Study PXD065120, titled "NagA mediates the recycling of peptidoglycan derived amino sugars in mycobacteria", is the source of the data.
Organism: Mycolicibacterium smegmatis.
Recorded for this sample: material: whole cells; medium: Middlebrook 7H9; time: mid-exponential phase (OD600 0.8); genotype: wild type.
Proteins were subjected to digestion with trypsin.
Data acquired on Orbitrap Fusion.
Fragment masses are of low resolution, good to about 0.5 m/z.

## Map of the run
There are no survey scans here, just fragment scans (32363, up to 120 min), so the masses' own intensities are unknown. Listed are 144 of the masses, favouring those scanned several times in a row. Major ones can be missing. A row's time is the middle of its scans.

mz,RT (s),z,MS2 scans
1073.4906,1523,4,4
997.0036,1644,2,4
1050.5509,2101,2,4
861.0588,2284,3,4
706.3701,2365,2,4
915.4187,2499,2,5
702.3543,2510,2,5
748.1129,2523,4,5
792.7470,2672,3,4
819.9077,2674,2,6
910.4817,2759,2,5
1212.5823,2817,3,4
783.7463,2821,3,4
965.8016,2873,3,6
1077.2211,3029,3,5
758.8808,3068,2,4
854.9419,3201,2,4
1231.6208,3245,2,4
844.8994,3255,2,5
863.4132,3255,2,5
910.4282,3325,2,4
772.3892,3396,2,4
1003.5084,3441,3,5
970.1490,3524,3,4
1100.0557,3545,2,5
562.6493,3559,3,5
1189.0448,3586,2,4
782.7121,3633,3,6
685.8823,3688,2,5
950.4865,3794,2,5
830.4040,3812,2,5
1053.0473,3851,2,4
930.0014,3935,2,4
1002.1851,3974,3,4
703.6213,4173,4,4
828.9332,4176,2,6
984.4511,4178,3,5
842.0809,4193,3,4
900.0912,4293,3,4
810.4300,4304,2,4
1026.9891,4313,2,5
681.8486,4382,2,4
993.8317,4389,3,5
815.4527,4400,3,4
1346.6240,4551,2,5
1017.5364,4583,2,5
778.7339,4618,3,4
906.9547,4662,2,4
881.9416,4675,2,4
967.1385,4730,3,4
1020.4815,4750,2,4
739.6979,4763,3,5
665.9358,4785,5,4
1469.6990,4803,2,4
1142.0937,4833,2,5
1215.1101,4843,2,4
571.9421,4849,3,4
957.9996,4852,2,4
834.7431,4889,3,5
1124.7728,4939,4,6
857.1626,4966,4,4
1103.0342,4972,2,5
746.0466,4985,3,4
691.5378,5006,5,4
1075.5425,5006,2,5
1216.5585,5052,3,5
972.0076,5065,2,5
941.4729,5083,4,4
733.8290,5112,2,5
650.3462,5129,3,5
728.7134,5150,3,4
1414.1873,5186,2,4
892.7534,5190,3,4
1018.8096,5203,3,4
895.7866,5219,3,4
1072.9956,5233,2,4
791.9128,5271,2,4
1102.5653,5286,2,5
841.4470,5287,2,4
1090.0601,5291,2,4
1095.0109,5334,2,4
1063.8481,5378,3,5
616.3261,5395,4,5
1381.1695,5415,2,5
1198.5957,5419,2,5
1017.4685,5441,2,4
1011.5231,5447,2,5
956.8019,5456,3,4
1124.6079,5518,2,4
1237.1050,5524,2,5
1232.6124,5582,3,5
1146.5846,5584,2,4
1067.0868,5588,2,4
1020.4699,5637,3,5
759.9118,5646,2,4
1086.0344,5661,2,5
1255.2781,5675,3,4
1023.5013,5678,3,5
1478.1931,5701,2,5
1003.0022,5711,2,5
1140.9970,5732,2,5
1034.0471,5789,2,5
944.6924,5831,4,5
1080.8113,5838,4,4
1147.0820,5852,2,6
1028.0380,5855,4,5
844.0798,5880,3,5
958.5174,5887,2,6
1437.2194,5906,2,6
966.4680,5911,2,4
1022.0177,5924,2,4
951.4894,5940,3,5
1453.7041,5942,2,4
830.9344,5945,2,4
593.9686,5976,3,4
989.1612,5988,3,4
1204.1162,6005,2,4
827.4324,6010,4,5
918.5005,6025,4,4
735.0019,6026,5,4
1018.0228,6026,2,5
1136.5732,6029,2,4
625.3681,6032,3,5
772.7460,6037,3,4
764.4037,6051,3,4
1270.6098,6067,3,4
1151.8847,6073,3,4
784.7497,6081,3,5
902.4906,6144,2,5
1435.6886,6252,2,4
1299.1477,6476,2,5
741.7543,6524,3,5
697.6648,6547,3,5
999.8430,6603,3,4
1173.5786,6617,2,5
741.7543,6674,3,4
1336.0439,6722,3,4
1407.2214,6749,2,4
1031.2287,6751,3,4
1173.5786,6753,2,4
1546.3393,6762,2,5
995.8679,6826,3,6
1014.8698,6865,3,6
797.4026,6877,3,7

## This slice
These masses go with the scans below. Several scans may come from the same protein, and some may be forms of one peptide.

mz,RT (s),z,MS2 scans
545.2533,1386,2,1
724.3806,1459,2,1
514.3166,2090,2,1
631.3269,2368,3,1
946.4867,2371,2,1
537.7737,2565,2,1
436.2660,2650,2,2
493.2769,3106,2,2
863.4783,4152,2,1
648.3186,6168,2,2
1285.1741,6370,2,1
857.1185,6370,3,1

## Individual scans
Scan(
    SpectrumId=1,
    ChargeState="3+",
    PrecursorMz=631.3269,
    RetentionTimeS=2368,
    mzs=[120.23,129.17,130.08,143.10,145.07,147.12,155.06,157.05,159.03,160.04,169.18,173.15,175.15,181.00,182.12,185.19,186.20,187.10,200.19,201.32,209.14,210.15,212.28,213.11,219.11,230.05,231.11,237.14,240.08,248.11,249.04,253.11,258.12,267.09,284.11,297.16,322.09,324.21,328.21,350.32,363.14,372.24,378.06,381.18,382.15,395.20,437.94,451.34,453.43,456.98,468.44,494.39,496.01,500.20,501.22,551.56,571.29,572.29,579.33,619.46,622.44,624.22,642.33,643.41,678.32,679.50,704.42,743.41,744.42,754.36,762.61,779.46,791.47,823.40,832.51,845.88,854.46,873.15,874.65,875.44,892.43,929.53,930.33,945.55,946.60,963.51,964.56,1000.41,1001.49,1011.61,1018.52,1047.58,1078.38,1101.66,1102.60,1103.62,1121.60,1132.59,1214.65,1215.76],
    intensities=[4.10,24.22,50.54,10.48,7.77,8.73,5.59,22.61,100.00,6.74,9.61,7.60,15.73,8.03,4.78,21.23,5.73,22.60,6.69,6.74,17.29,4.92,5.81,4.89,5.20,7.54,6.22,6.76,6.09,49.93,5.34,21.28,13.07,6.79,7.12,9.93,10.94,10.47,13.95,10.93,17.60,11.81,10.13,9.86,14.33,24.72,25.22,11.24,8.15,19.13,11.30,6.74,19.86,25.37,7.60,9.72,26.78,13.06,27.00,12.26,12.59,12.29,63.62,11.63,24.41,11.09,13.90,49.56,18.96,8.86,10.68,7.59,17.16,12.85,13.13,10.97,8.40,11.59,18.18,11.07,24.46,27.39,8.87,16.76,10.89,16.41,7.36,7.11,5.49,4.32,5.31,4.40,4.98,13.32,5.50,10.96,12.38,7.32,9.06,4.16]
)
ID: LAQEHVLTAWTAAHDTK
Estimated confidence: 99%
Assignments: y1+ (147.12), y2+ (248.11), y3+ (363.14), y4+ (500.20), y5+ (571.29), y6+ (642.33), y7+ (743.41), y7++ (372.24), y8+ (929.53), y9+ (1000.41), y10+ (1101.66), y10++ (551.56), y11+ (1214.65), y15++ (854.46), b2+ (185.19), b5+ (579.33), b6+ (678.32), b7+ (791.47), b8+ (892.43), b9+ (963.51), b15++ (823.40), y1-NH3+ (130.08), b8-H2O++ (437.94), b9-H2O+ (945.55), b10-NH3+ (1132.59), a2+ or b3++ (157.05), Imm-W (159.03), y4+ M+1 (501.22), y5+ M+1 (572.29), y6+ M+1 (643.41), b6+ M+1 (679.50), y7+ M+1 (744.42), y8+ M+1 (930.33), b9-H2O+ M+1 (946.60), b9+ M+1 (964.56), y9+ M+1 (1001.49), y10+ M+1 (1102.60), y11+ M+1 (1215.76)

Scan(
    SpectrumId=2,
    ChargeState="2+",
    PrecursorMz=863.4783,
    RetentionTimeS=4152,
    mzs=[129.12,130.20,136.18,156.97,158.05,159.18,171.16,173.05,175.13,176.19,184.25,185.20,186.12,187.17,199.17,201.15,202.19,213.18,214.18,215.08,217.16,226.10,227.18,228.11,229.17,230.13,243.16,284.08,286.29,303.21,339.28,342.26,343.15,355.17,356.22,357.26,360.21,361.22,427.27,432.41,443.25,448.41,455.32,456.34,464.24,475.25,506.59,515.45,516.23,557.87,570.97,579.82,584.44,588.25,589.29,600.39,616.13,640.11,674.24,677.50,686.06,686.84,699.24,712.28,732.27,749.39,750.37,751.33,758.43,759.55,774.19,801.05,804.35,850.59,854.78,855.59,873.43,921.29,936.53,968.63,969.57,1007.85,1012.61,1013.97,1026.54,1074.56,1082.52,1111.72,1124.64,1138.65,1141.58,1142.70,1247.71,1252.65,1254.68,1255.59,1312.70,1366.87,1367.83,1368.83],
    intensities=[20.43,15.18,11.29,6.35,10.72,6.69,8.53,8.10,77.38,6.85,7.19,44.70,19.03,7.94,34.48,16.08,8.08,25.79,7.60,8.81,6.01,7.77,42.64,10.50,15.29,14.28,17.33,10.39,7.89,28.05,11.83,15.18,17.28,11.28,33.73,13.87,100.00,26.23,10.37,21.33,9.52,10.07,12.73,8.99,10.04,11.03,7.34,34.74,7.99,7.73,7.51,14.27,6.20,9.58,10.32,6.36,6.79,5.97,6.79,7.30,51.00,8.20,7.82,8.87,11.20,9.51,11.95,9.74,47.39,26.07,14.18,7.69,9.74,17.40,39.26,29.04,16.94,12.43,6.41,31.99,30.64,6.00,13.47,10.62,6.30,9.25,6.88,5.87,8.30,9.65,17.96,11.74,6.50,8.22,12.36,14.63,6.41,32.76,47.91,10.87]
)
ID: ILEVIERDGLLDNAR
Estimated confidence: 99%
Assignments: y1+ (175.13), y3+ (360.21), y4+ (475.25), y5+ (588.25), y7+ (758.43), y8+ (873.43), y9++ (515.45), y10++ (579.82), y12++ (686.06), y13++ (750.37), b2+ (227.18), b3+ (356.22), b4+ (455.32), b8+ (968.63), b10+ (1138.65), b12+ (1366.87), y2-NH3+ (229.17), y3-H2O+ (342.26), y3-NH3+ (343.15), y10-NH3+ (1141.58), y10-H2O++ (570.97), y11-NH3+ (1254.68), a2+ (199.17), a4+ (427.27), precursor-H2O++ (854.78), y3+ M+1 (361.22), y7+ M+1 (759.55), y10-NH3+ M+1 (1142.70)

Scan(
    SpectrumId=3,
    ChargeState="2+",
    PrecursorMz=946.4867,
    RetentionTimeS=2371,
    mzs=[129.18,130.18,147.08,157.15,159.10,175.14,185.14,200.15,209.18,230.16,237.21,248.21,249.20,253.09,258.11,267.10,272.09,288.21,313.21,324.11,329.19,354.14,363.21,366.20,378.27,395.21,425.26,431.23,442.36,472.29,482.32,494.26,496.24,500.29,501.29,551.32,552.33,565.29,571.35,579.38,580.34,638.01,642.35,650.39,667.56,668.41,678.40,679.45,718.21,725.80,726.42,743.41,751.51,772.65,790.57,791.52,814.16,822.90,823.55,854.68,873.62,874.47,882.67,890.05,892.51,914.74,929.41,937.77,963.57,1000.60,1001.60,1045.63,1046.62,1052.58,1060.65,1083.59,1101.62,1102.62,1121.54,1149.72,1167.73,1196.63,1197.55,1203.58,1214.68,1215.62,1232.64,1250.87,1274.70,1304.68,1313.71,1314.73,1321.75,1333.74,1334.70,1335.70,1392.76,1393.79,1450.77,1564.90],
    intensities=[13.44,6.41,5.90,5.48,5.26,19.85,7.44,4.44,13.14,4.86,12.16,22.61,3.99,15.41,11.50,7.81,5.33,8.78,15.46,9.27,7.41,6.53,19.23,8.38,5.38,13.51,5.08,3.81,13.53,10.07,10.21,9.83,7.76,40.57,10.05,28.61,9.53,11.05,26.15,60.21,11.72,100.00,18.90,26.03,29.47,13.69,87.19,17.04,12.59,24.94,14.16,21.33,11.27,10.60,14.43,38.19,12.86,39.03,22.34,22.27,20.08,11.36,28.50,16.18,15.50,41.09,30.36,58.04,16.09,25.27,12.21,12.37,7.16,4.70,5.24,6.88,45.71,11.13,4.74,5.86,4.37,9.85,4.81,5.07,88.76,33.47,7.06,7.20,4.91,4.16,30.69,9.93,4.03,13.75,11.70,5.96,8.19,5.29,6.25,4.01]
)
The same neutral mass as scan 1, in a different charge state and at about the same time. Shared peaks include that scan's y5+, y6+, y7+, y8+, y9+, y10+, y11+ and y15++.
ID: LAQEHVLTAWTAAHDTK
Estimated confidence: 99%
Assignments: y1+ (147.08), y2+ (248.21), y3+ (363.21), y4+ (500.29), y5+ (571.35), y6+ (642.35), y7+ (743.41), y8+ (929.41), y9+ (1000.60), y10+ (1101.62), y11+ (1214.68), y12+ (1313.71), y13+ (1450.77), y14++ (790.57), y15++ (854.68), y16++ (890.05), b2+ (185.14), b3+ (313.21), b4+ (442.36), b5+ (579.38), b6+ (678.40), b7+ (791.52), b8+ (892.51), b9+ (963.57), b10+ (1149.72), b11+ (1250.87), b12+ (1321.75), b13+ (1392.76), b15++ (822.90), b16++ (873.62), y1-H2O+ (129.18), y2-H2O+ (230.16), y10-H2O+ (1083.59), y11-H2O+ (1196.63), b4-NH3+ (425.26), b11-H2O+ (1232.64), b12-NH3+ (1304.68), a2+ (157.15), a6+ (650.39), y4-H2O+ or b9++ (482.32), a5+ or y10++ (551.32), precursor-H2O++ (937.77), Imm-W (159.10), y4+ M+1 (501.29), b5+ M+1 (580.34), b6+ M+1 (679.45), y9+ M+1 (1001.60), y10+ M+1 (1102.62), y11+ M+1 (1215.62), y12+ M+1 (1314.73), b13+ M+1 (1393.79)

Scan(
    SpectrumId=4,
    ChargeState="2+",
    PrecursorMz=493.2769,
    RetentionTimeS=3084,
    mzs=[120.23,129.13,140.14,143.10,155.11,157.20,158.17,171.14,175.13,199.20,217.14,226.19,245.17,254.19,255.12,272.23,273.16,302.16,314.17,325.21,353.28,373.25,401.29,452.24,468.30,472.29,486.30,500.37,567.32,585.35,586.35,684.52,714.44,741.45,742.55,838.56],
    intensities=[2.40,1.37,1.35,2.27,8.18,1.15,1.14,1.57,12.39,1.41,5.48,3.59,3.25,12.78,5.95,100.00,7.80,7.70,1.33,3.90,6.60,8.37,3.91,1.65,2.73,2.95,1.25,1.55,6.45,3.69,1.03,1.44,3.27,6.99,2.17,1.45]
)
ID: FPGVVVDPR
Estimated confidence: 99%
Assignments: y1+ (175.13), y2+ (272.23), y5+ (585.35), y7+ (741.45), b2+ (245.17), b3+ (302.16), b4+ (401.29), b7+ (714.44), y2-H2O+ (254.19), y4-H2O+ (468.30), y5-H2O+ (567.32), a2+ (217.14), a4+ (373.25), a5+ (472.29), y5+ M+1 (586.35), y7+ M+1 (742.55)

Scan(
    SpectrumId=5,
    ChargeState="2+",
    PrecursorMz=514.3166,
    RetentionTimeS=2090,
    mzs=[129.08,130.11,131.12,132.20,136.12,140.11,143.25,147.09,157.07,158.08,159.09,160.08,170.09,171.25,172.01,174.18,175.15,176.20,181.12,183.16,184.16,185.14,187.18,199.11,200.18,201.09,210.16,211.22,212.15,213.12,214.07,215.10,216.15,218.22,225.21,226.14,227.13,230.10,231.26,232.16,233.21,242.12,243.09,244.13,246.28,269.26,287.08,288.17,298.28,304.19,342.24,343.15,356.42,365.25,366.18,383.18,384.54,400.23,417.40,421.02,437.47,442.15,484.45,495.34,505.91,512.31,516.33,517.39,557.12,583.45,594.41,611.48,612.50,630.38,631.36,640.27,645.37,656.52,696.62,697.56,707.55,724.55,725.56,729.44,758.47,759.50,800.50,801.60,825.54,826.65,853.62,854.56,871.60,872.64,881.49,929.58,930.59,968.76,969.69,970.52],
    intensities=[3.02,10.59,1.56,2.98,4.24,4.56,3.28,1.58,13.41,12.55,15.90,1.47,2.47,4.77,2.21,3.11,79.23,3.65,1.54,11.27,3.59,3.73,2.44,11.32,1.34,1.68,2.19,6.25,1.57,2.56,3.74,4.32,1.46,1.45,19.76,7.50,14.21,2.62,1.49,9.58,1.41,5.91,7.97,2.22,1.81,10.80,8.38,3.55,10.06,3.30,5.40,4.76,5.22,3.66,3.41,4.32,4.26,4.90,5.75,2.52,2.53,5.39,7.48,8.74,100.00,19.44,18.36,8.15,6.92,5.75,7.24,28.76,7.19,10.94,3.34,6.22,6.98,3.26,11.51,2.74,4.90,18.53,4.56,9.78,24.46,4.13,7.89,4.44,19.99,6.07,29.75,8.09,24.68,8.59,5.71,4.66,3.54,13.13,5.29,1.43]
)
ID: RILEVIER
Estimated confidence: 99%
Assignments: y1+ (175.15), y2+ (304.19), y3+ (417.40), y4+ (516.33), y5+ (645.37), y6+ (758.47), y7+ (871.60), b4+ (512.31), b5+ (611.48), b6+ (724.55), b7+ (853.62), y1-H2O+ (157.07), y2-NH3+ (287.08), y3-NH3+ (400.23), b3-H2O+ (365.25), b4-NH3+ (495.34), b5-NH3+ (594.41), b6-NH3+ (707.55), a1+ (129.08), a5+ (583.45), a7+ (825.54), y4+ M+1 (517.39), b5+ M+1 (612.50), b6+ M+1 (725.56), y6+ M+1 (759.50), y7+ M+1 (872.64)

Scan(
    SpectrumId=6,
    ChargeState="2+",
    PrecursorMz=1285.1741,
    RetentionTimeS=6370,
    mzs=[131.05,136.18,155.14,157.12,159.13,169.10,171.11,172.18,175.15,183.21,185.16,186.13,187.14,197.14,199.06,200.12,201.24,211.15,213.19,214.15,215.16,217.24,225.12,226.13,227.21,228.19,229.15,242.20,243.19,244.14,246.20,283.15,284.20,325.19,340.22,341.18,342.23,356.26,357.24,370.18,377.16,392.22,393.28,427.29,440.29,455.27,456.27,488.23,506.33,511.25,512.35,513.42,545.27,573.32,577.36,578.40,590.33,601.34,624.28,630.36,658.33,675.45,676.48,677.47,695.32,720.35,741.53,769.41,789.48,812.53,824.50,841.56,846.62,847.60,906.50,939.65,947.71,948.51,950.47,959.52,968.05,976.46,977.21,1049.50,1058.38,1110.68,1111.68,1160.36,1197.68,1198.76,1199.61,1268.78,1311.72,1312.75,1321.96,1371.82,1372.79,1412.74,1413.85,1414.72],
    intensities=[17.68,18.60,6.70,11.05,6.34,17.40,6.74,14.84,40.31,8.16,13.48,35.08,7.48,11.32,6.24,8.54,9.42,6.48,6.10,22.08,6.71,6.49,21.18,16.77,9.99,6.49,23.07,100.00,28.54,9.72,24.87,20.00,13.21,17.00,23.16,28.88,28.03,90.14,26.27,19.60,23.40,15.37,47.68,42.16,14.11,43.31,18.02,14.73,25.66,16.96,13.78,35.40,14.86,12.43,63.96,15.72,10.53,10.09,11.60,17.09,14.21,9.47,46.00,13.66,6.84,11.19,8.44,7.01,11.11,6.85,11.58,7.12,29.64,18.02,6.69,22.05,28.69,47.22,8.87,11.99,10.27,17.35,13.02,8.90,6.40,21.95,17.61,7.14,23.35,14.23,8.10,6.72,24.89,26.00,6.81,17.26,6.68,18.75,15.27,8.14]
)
ID: LQNVYGPGQSLTNSYTGIVALFAR
Estimated confidence: 99%
Assignments: y1+ (175.15), y2+ (246.20), y3+ (393.28), y4+ (506.33), y5+ (577.36), y6+ (676.48), y7+ (789.48), y8+ (846.62), y9+ (947.71), y10+ (1110.68), y11+ (1197.68), y12+ (1311.72), y13+ (1412.74), y20++ (1058.38), b2+ (242.20), b3+ (356.26), b4+ (455.27), b6+ (675.45), y1-H2O+ (157.12), y2-NH3+ (229.15), b2-NH3+ (225.12), b5-NH3+ (601.34), b6-NH3+ (658.33), b8-NH3+ (812.53), a2+ (214.15), a4+ (427.29), a5+ (590.33), Imm-Y (136.18), b3+ M+1 (357.24), b4+ M+1 (456.27), y5+ M+1 (578.40), y6+ M+1 (677.47), y8+ M+1 (847.60), y10+ M+1 (1111.68), y11+ M+1 (1198.76), y13+ M+1 (1413.85)

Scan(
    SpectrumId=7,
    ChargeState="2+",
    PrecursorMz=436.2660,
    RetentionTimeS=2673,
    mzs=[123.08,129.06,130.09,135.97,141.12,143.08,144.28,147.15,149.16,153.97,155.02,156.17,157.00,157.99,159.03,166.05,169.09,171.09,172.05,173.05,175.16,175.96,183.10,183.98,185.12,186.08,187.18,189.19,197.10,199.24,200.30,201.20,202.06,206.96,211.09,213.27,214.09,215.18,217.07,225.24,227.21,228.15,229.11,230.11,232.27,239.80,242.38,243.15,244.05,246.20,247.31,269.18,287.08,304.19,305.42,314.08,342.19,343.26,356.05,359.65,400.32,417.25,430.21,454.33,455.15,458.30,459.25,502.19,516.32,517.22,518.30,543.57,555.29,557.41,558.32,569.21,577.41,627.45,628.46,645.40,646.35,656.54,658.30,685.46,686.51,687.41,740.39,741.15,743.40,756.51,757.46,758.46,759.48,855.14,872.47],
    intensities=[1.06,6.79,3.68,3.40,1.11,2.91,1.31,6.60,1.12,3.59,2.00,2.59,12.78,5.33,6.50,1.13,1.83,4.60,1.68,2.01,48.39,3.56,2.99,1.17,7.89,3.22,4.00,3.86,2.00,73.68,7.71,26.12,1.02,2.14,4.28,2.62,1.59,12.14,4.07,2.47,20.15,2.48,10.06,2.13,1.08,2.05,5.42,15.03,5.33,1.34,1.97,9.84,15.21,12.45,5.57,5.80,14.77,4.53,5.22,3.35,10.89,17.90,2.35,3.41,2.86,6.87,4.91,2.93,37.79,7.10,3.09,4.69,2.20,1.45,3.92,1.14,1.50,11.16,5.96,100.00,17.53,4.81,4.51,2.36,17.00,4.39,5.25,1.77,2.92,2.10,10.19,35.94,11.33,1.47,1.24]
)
Against scan 5, this peptide measures about 156.10 Da lighter. Shared peaks include scan 5's y1+, y2+, y3+, y4+, y5+ and y6+.
ID: ILEVIER
Estimated confidence: 99%
Assignments: y1+ (175.16), y2+ (304.19), y3+ (417.25), y4+ (516.32), y5+ (645.40), y6+ (758.46), b2+ (227.21), y2-NH3+ (287.08), y3-NH3+ (400.32), y5-H2O+ (627.45), y6-H2O+ (740.39), a2+ (199.24), y4+ M+1 (517.22), y5-H2O+ M+1 (628.46), y5+ M+1 (646.35), y6+ M+1 (759.48)

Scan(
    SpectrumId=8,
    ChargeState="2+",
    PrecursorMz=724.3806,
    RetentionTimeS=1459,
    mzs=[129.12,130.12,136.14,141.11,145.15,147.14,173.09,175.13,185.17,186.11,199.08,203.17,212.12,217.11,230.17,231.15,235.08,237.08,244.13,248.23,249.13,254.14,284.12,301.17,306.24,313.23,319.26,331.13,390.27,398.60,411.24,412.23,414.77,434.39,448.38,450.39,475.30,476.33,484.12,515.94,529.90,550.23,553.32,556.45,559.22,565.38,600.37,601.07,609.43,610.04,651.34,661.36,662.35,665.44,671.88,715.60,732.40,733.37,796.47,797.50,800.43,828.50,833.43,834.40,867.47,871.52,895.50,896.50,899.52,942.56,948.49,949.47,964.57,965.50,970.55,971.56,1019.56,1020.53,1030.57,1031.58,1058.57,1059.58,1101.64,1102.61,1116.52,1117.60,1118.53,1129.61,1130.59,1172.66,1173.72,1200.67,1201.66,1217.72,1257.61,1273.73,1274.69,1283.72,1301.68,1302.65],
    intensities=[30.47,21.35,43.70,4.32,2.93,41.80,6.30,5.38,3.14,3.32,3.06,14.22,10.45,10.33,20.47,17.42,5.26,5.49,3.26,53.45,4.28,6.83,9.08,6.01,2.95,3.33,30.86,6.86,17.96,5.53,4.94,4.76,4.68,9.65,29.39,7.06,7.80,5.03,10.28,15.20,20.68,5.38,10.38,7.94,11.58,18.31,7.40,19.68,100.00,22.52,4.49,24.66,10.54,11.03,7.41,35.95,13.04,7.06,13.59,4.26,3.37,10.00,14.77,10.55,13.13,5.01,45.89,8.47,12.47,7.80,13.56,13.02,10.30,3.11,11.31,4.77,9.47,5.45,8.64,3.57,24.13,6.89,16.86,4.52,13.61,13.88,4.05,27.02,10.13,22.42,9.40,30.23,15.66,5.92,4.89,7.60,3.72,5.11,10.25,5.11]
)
ID: TEPRPTNVYAATK
Estimated confidence: 99%
Assignments: y1+ (147.14), y2+ (248.23), y3+ (319.26), y4+ (390.27), y5+ (553.32), y8+ (867.47), y8++ (434.39), y9+ (964.57), y11+ (1217.72), y11++ (609.43), b7+ (796.47), b8+ (895.50), b8++ (448.38), b9+ (1058.57), b9++ (529.90), b10+ (1129.61), b10++ (565.38), b11+ (1200.67), b12+ (1301.68), y1-H2O+ (129.12), y2-H2O+ (230.17), y3-H2O+ (301.17), b12-H2O+ (1283.72), a2+ (203.17), a9+ (1030.57), a10+ (1101.64), a11+ (1172.66), a12+ (1273.73), precursor-H2O++ (715.60), Imm-Y (136.14), b7+ M+1 (797.50), b8+ M+1 (896.50), y9+ M+1 (965.50), b9+ M+1 (1059.58), b10+ M+1 (1130.59), b11+ M+1 (1201.66), b12+ M+1 (1302.65)

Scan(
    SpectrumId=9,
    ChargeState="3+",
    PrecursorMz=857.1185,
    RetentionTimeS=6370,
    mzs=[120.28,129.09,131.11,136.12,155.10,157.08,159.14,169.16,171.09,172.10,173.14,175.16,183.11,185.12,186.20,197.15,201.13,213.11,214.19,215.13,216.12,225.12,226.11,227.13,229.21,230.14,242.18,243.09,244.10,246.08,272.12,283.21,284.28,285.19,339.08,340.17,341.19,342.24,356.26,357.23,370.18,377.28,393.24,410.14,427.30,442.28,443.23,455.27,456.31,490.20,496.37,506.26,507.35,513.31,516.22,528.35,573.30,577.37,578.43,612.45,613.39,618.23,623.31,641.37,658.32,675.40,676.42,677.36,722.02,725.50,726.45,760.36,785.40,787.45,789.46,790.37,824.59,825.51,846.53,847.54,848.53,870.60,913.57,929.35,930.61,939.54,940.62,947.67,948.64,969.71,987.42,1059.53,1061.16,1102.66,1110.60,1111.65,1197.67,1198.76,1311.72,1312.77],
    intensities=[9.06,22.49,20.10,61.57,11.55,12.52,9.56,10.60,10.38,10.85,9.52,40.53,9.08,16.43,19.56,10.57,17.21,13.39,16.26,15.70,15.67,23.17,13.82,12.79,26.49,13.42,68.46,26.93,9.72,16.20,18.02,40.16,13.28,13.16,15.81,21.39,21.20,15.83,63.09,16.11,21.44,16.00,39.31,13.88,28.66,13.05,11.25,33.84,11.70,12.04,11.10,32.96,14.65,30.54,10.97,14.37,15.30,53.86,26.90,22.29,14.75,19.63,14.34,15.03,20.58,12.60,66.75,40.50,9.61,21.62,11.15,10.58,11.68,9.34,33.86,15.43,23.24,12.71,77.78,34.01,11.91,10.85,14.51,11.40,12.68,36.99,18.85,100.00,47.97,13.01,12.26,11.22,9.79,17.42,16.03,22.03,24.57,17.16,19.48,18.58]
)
The same neutral mass as scan 6, in a different charge state and at about the same time. Recurring here: that scan's y4+, y5+, y6+, y7+, y8+, y10+, y11+ and y12+.
ID: LQNVYGPGQSLTNSYTGIVALFAR
Estimated confidence: 99%
Assignments: y1+ (175.16), y2+ (246.08), y3+ (393.24), y3++ (197.15), y4+ (506.26), y5+ (577.37), y6+ (676.42), y7+ (789.46), y8+ (846.53), y10+ (1110.60), y11+ (1197.67), y12+ (1311.72), b2+ (242.18), b3+ (356.26), b4+ (455.27), b6+ (675.40), y1-H2O+ (157.08), b2-NH3+ (225.12), a2+ (214.19), a4+ (427.30), b6-NH3+ or y6-H2O+ (658.32), y9+ or b18++ (947.67), Imm-Y (136.12), b3+ M+1 (357.23), b4+ M+1 (456.31), y4+ M+1 (507.35), y5+ M+1 (578.43), y7+ M+1 (790.37), y8+ M+1 (847.54), y11+ M+1 (1198.76), y12+ M+1 (1312.77)

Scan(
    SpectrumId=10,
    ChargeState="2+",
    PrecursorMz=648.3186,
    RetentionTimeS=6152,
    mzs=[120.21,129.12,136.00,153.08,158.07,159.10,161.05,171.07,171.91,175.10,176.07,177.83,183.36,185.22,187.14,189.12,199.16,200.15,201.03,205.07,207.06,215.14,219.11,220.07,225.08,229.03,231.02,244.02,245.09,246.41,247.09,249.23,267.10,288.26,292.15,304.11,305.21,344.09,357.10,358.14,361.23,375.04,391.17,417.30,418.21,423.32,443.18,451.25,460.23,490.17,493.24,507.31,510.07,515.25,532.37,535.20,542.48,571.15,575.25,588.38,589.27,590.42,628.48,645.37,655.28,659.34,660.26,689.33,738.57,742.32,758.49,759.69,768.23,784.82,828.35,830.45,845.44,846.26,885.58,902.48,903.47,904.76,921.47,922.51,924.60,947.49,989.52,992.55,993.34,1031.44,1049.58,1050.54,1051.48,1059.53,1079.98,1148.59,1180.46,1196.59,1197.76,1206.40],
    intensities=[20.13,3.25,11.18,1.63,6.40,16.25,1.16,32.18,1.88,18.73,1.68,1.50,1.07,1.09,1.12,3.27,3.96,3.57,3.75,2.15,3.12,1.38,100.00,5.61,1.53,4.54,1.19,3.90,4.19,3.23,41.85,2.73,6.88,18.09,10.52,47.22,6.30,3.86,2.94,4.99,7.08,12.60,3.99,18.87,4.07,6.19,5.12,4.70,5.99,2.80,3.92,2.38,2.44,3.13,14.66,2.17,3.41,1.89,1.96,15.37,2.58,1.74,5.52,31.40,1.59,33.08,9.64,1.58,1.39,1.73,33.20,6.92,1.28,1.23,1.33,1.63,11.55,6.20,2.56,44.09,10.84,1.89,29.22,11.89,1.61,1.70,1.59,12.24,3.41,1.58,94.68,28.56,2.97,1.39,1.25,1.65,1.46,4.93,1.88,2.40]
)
ID: DMGAYLLDELR
Estimated confidence: 99%
Assignments: y1+ (175.10), y2+ (288.26), y3+ (417.30), y4+ (532.37), y5+ (645.37), y6+ (758.49), y7+ (921.47), y8+ (992.55), y9+ (1049.58), b2+ (247.09), b3+ (304.11), b4+ (375.04), y1-NH3+ (158.07), y4-NH3+ (515.25), b2-H2O+ (229.03), b4-H2O+ (357.10), b4-NH3+ (358.14), a2+ (219.11), Imm-Y (136.00), y3+ M+1 (418.21), y7+ M+1 (922.51), y9+ M+1 (1050.54)

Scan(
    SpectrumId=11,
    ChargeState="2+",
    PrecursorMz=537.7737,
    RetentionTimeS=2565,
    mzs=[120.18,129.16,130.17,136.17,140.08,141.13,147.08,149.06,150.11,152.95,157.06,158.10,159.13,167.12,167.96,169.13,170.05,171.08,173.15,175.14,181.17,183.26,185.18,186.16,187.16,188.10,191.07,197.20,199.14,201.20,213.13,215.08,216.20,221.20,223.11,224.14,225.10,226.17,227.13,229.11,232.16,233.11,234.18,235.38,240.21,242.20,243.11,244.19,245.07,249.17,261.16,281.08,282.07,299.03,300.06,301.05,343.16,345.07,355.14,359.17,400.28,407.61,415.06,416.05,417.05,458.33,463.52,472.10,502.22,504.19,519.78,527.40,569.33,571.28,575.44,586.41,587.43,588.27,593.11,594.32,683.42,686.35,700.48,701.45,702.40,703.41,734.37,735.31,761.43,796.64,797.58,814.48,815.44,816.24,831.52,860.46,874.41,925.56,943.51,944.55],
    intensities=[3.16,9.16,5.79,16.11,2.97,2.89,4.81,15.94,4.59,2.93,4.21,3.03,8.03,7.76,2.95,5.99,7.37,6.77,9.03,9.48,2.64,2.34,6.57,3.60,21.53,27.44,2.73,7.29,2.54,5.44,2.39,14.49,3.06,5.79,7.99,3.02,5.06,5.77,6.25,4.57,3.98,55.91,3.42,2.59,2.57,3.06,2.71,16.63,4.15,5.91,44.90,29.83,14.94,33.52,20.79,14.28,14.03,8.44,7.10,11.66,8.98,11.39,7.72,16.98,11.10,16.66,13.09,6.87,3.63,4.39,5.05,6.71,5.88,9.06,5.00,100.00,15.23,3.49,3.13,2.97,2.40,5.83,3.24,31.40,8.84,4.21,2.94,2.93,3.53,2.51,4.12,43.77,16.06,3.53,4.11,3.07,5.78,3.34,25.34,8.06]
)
ID: MELDWRPK
Estimated confidence: 99%
Assignments: y1+ (147.08), y2+ (244.19), y3+ (400.28), y4+ (586.41), y5+ (701.45), y6+ (814.48), y7+ (943.51), b2+ (261.16), b6+ (831.52), y1-H2O+ (129.16), y2-H2O+ (226.17), y2-NH3+ (227.13), y4-NH3+ (569.33), y5-H2O+ (683.42), y7-H2O+ (925.56), a2+ (233.11), Imm-W (159.13), y4+ M+1 (587.43), y5+ M+1 (702.40), y6+ M+1 (815.44), y7+ M+1 (944.55)

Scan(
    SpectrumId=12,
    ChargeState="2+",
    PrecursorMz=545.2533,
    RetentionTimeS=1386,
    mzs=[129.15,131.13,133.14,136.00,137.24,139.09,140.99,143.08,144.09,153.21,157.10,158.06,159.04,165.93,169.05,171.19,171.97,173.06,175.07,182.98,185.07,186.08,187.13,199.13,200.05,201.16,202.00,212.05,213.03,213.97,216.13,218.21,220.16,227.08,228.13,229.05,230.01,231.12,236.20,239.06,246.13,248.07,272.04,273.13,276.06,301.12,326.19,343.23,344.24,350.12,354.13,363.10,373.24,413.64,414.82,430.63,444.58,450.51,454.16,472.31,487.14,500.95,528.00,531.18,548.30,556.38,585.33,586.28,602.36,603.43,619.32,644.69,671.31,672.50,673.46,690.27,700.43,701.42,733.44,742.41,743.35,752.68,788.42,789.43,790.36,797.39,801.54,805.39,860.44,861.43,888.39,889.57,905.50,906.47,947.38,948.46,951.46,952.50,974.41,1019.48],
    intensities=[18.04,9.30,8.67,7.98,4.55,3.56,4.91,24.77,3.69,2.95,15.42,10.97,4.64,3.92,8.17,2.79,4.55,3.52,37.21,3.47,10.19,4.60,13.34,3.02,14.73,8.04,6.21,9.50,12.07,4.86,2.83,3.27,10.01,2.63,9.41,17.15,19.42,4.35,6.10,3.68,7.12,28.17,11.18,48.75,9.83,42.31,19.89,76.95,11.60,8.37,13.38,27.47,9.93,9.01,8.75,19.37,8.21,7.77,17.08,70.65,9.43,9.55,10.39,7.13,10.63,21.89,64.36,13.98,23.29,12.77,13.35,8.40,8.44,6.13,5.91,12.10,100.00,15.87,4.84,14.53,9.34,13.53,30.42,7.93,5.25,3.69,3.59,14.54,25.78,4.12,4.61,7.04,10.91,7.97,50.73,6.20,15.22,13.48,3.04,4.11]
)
ID: AASC(cam)DIEPAR
Estimated confidence: 99%
Assignments: y1+ (175.07), y2+ (246.13), y3+ (343.23), y4+ (472.31), y5+ (585.33), y6+ (700.43), y7+ (860.44), y8+ (947.38), b2+ (143.08), b3+ (230.01), y1-H2O+ (157.10), y2-H2O+ (228.13), y3-NH3+ (326.19), b3-H2O+ (212.05), b5-H2O+ (487.14), y5+ M+1 (586.28), y6+ M+1 (701.42), y7+ M+1 (861.43), y8+ M+1 (948.46)

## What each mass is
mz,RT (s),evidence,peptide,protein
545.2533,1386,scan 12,AASC(cam)DIEPAR,NAD dependent epimerase/dehydratase family protein (A0QPG1)
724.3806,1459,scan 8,TEPRPTNVYAATK,NAD dependent epimerase/dehydratase family protein (A0QPG1)
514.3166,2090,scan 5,RILEVIER,lat
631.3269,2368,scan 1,LAQEHVLTAWTAAHDTK,NAD dependent epimerase/dehydratase family protein (A0QPG1)
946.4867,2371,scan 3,LAQEHVLTAWTAAHDTK,NAD dependent epimerase/dehydratase family protein (A0QPG1)
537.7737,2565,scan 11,MELDWRPK,NAD dependent epimerase/dehydratase family protein (A0QPG1)
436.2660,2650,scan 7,ILEVIER,lat
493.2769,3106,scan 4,FPGVVVDPR,lat
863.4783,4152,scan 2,ILEVIERDGLLDNAR,lat
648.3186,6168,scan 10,DMGAYLLDELR,lat
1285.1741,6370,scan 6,LQNVYGPGQSLTNSYTGIVALFAR,NAD dependent epimerase/dehydratase family protein (A0QPG1)
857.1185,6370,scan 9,LQNVYGPGQSLTNSYTGIVALFAR,NAD dependent epimerase/dehydratase family protein (A0QPG1)

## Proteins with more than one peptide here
- Scans 1, 3, 6, 8, 9, 11 and 12: 5 peptides of NAD dependent epimerase/dehydratase family protein (MSMEG_0386, A0QPG1). These scans cover residues 198-227, 233-256 and 339-356 of its 377 residues.
- Scans 2, 4, 5, 7 and 10: 5 peptides of L-lysine-epsilon aminotransferase (lat, I7FH82). These scans cover residues 349-375 and 381-389 of its 454 residues.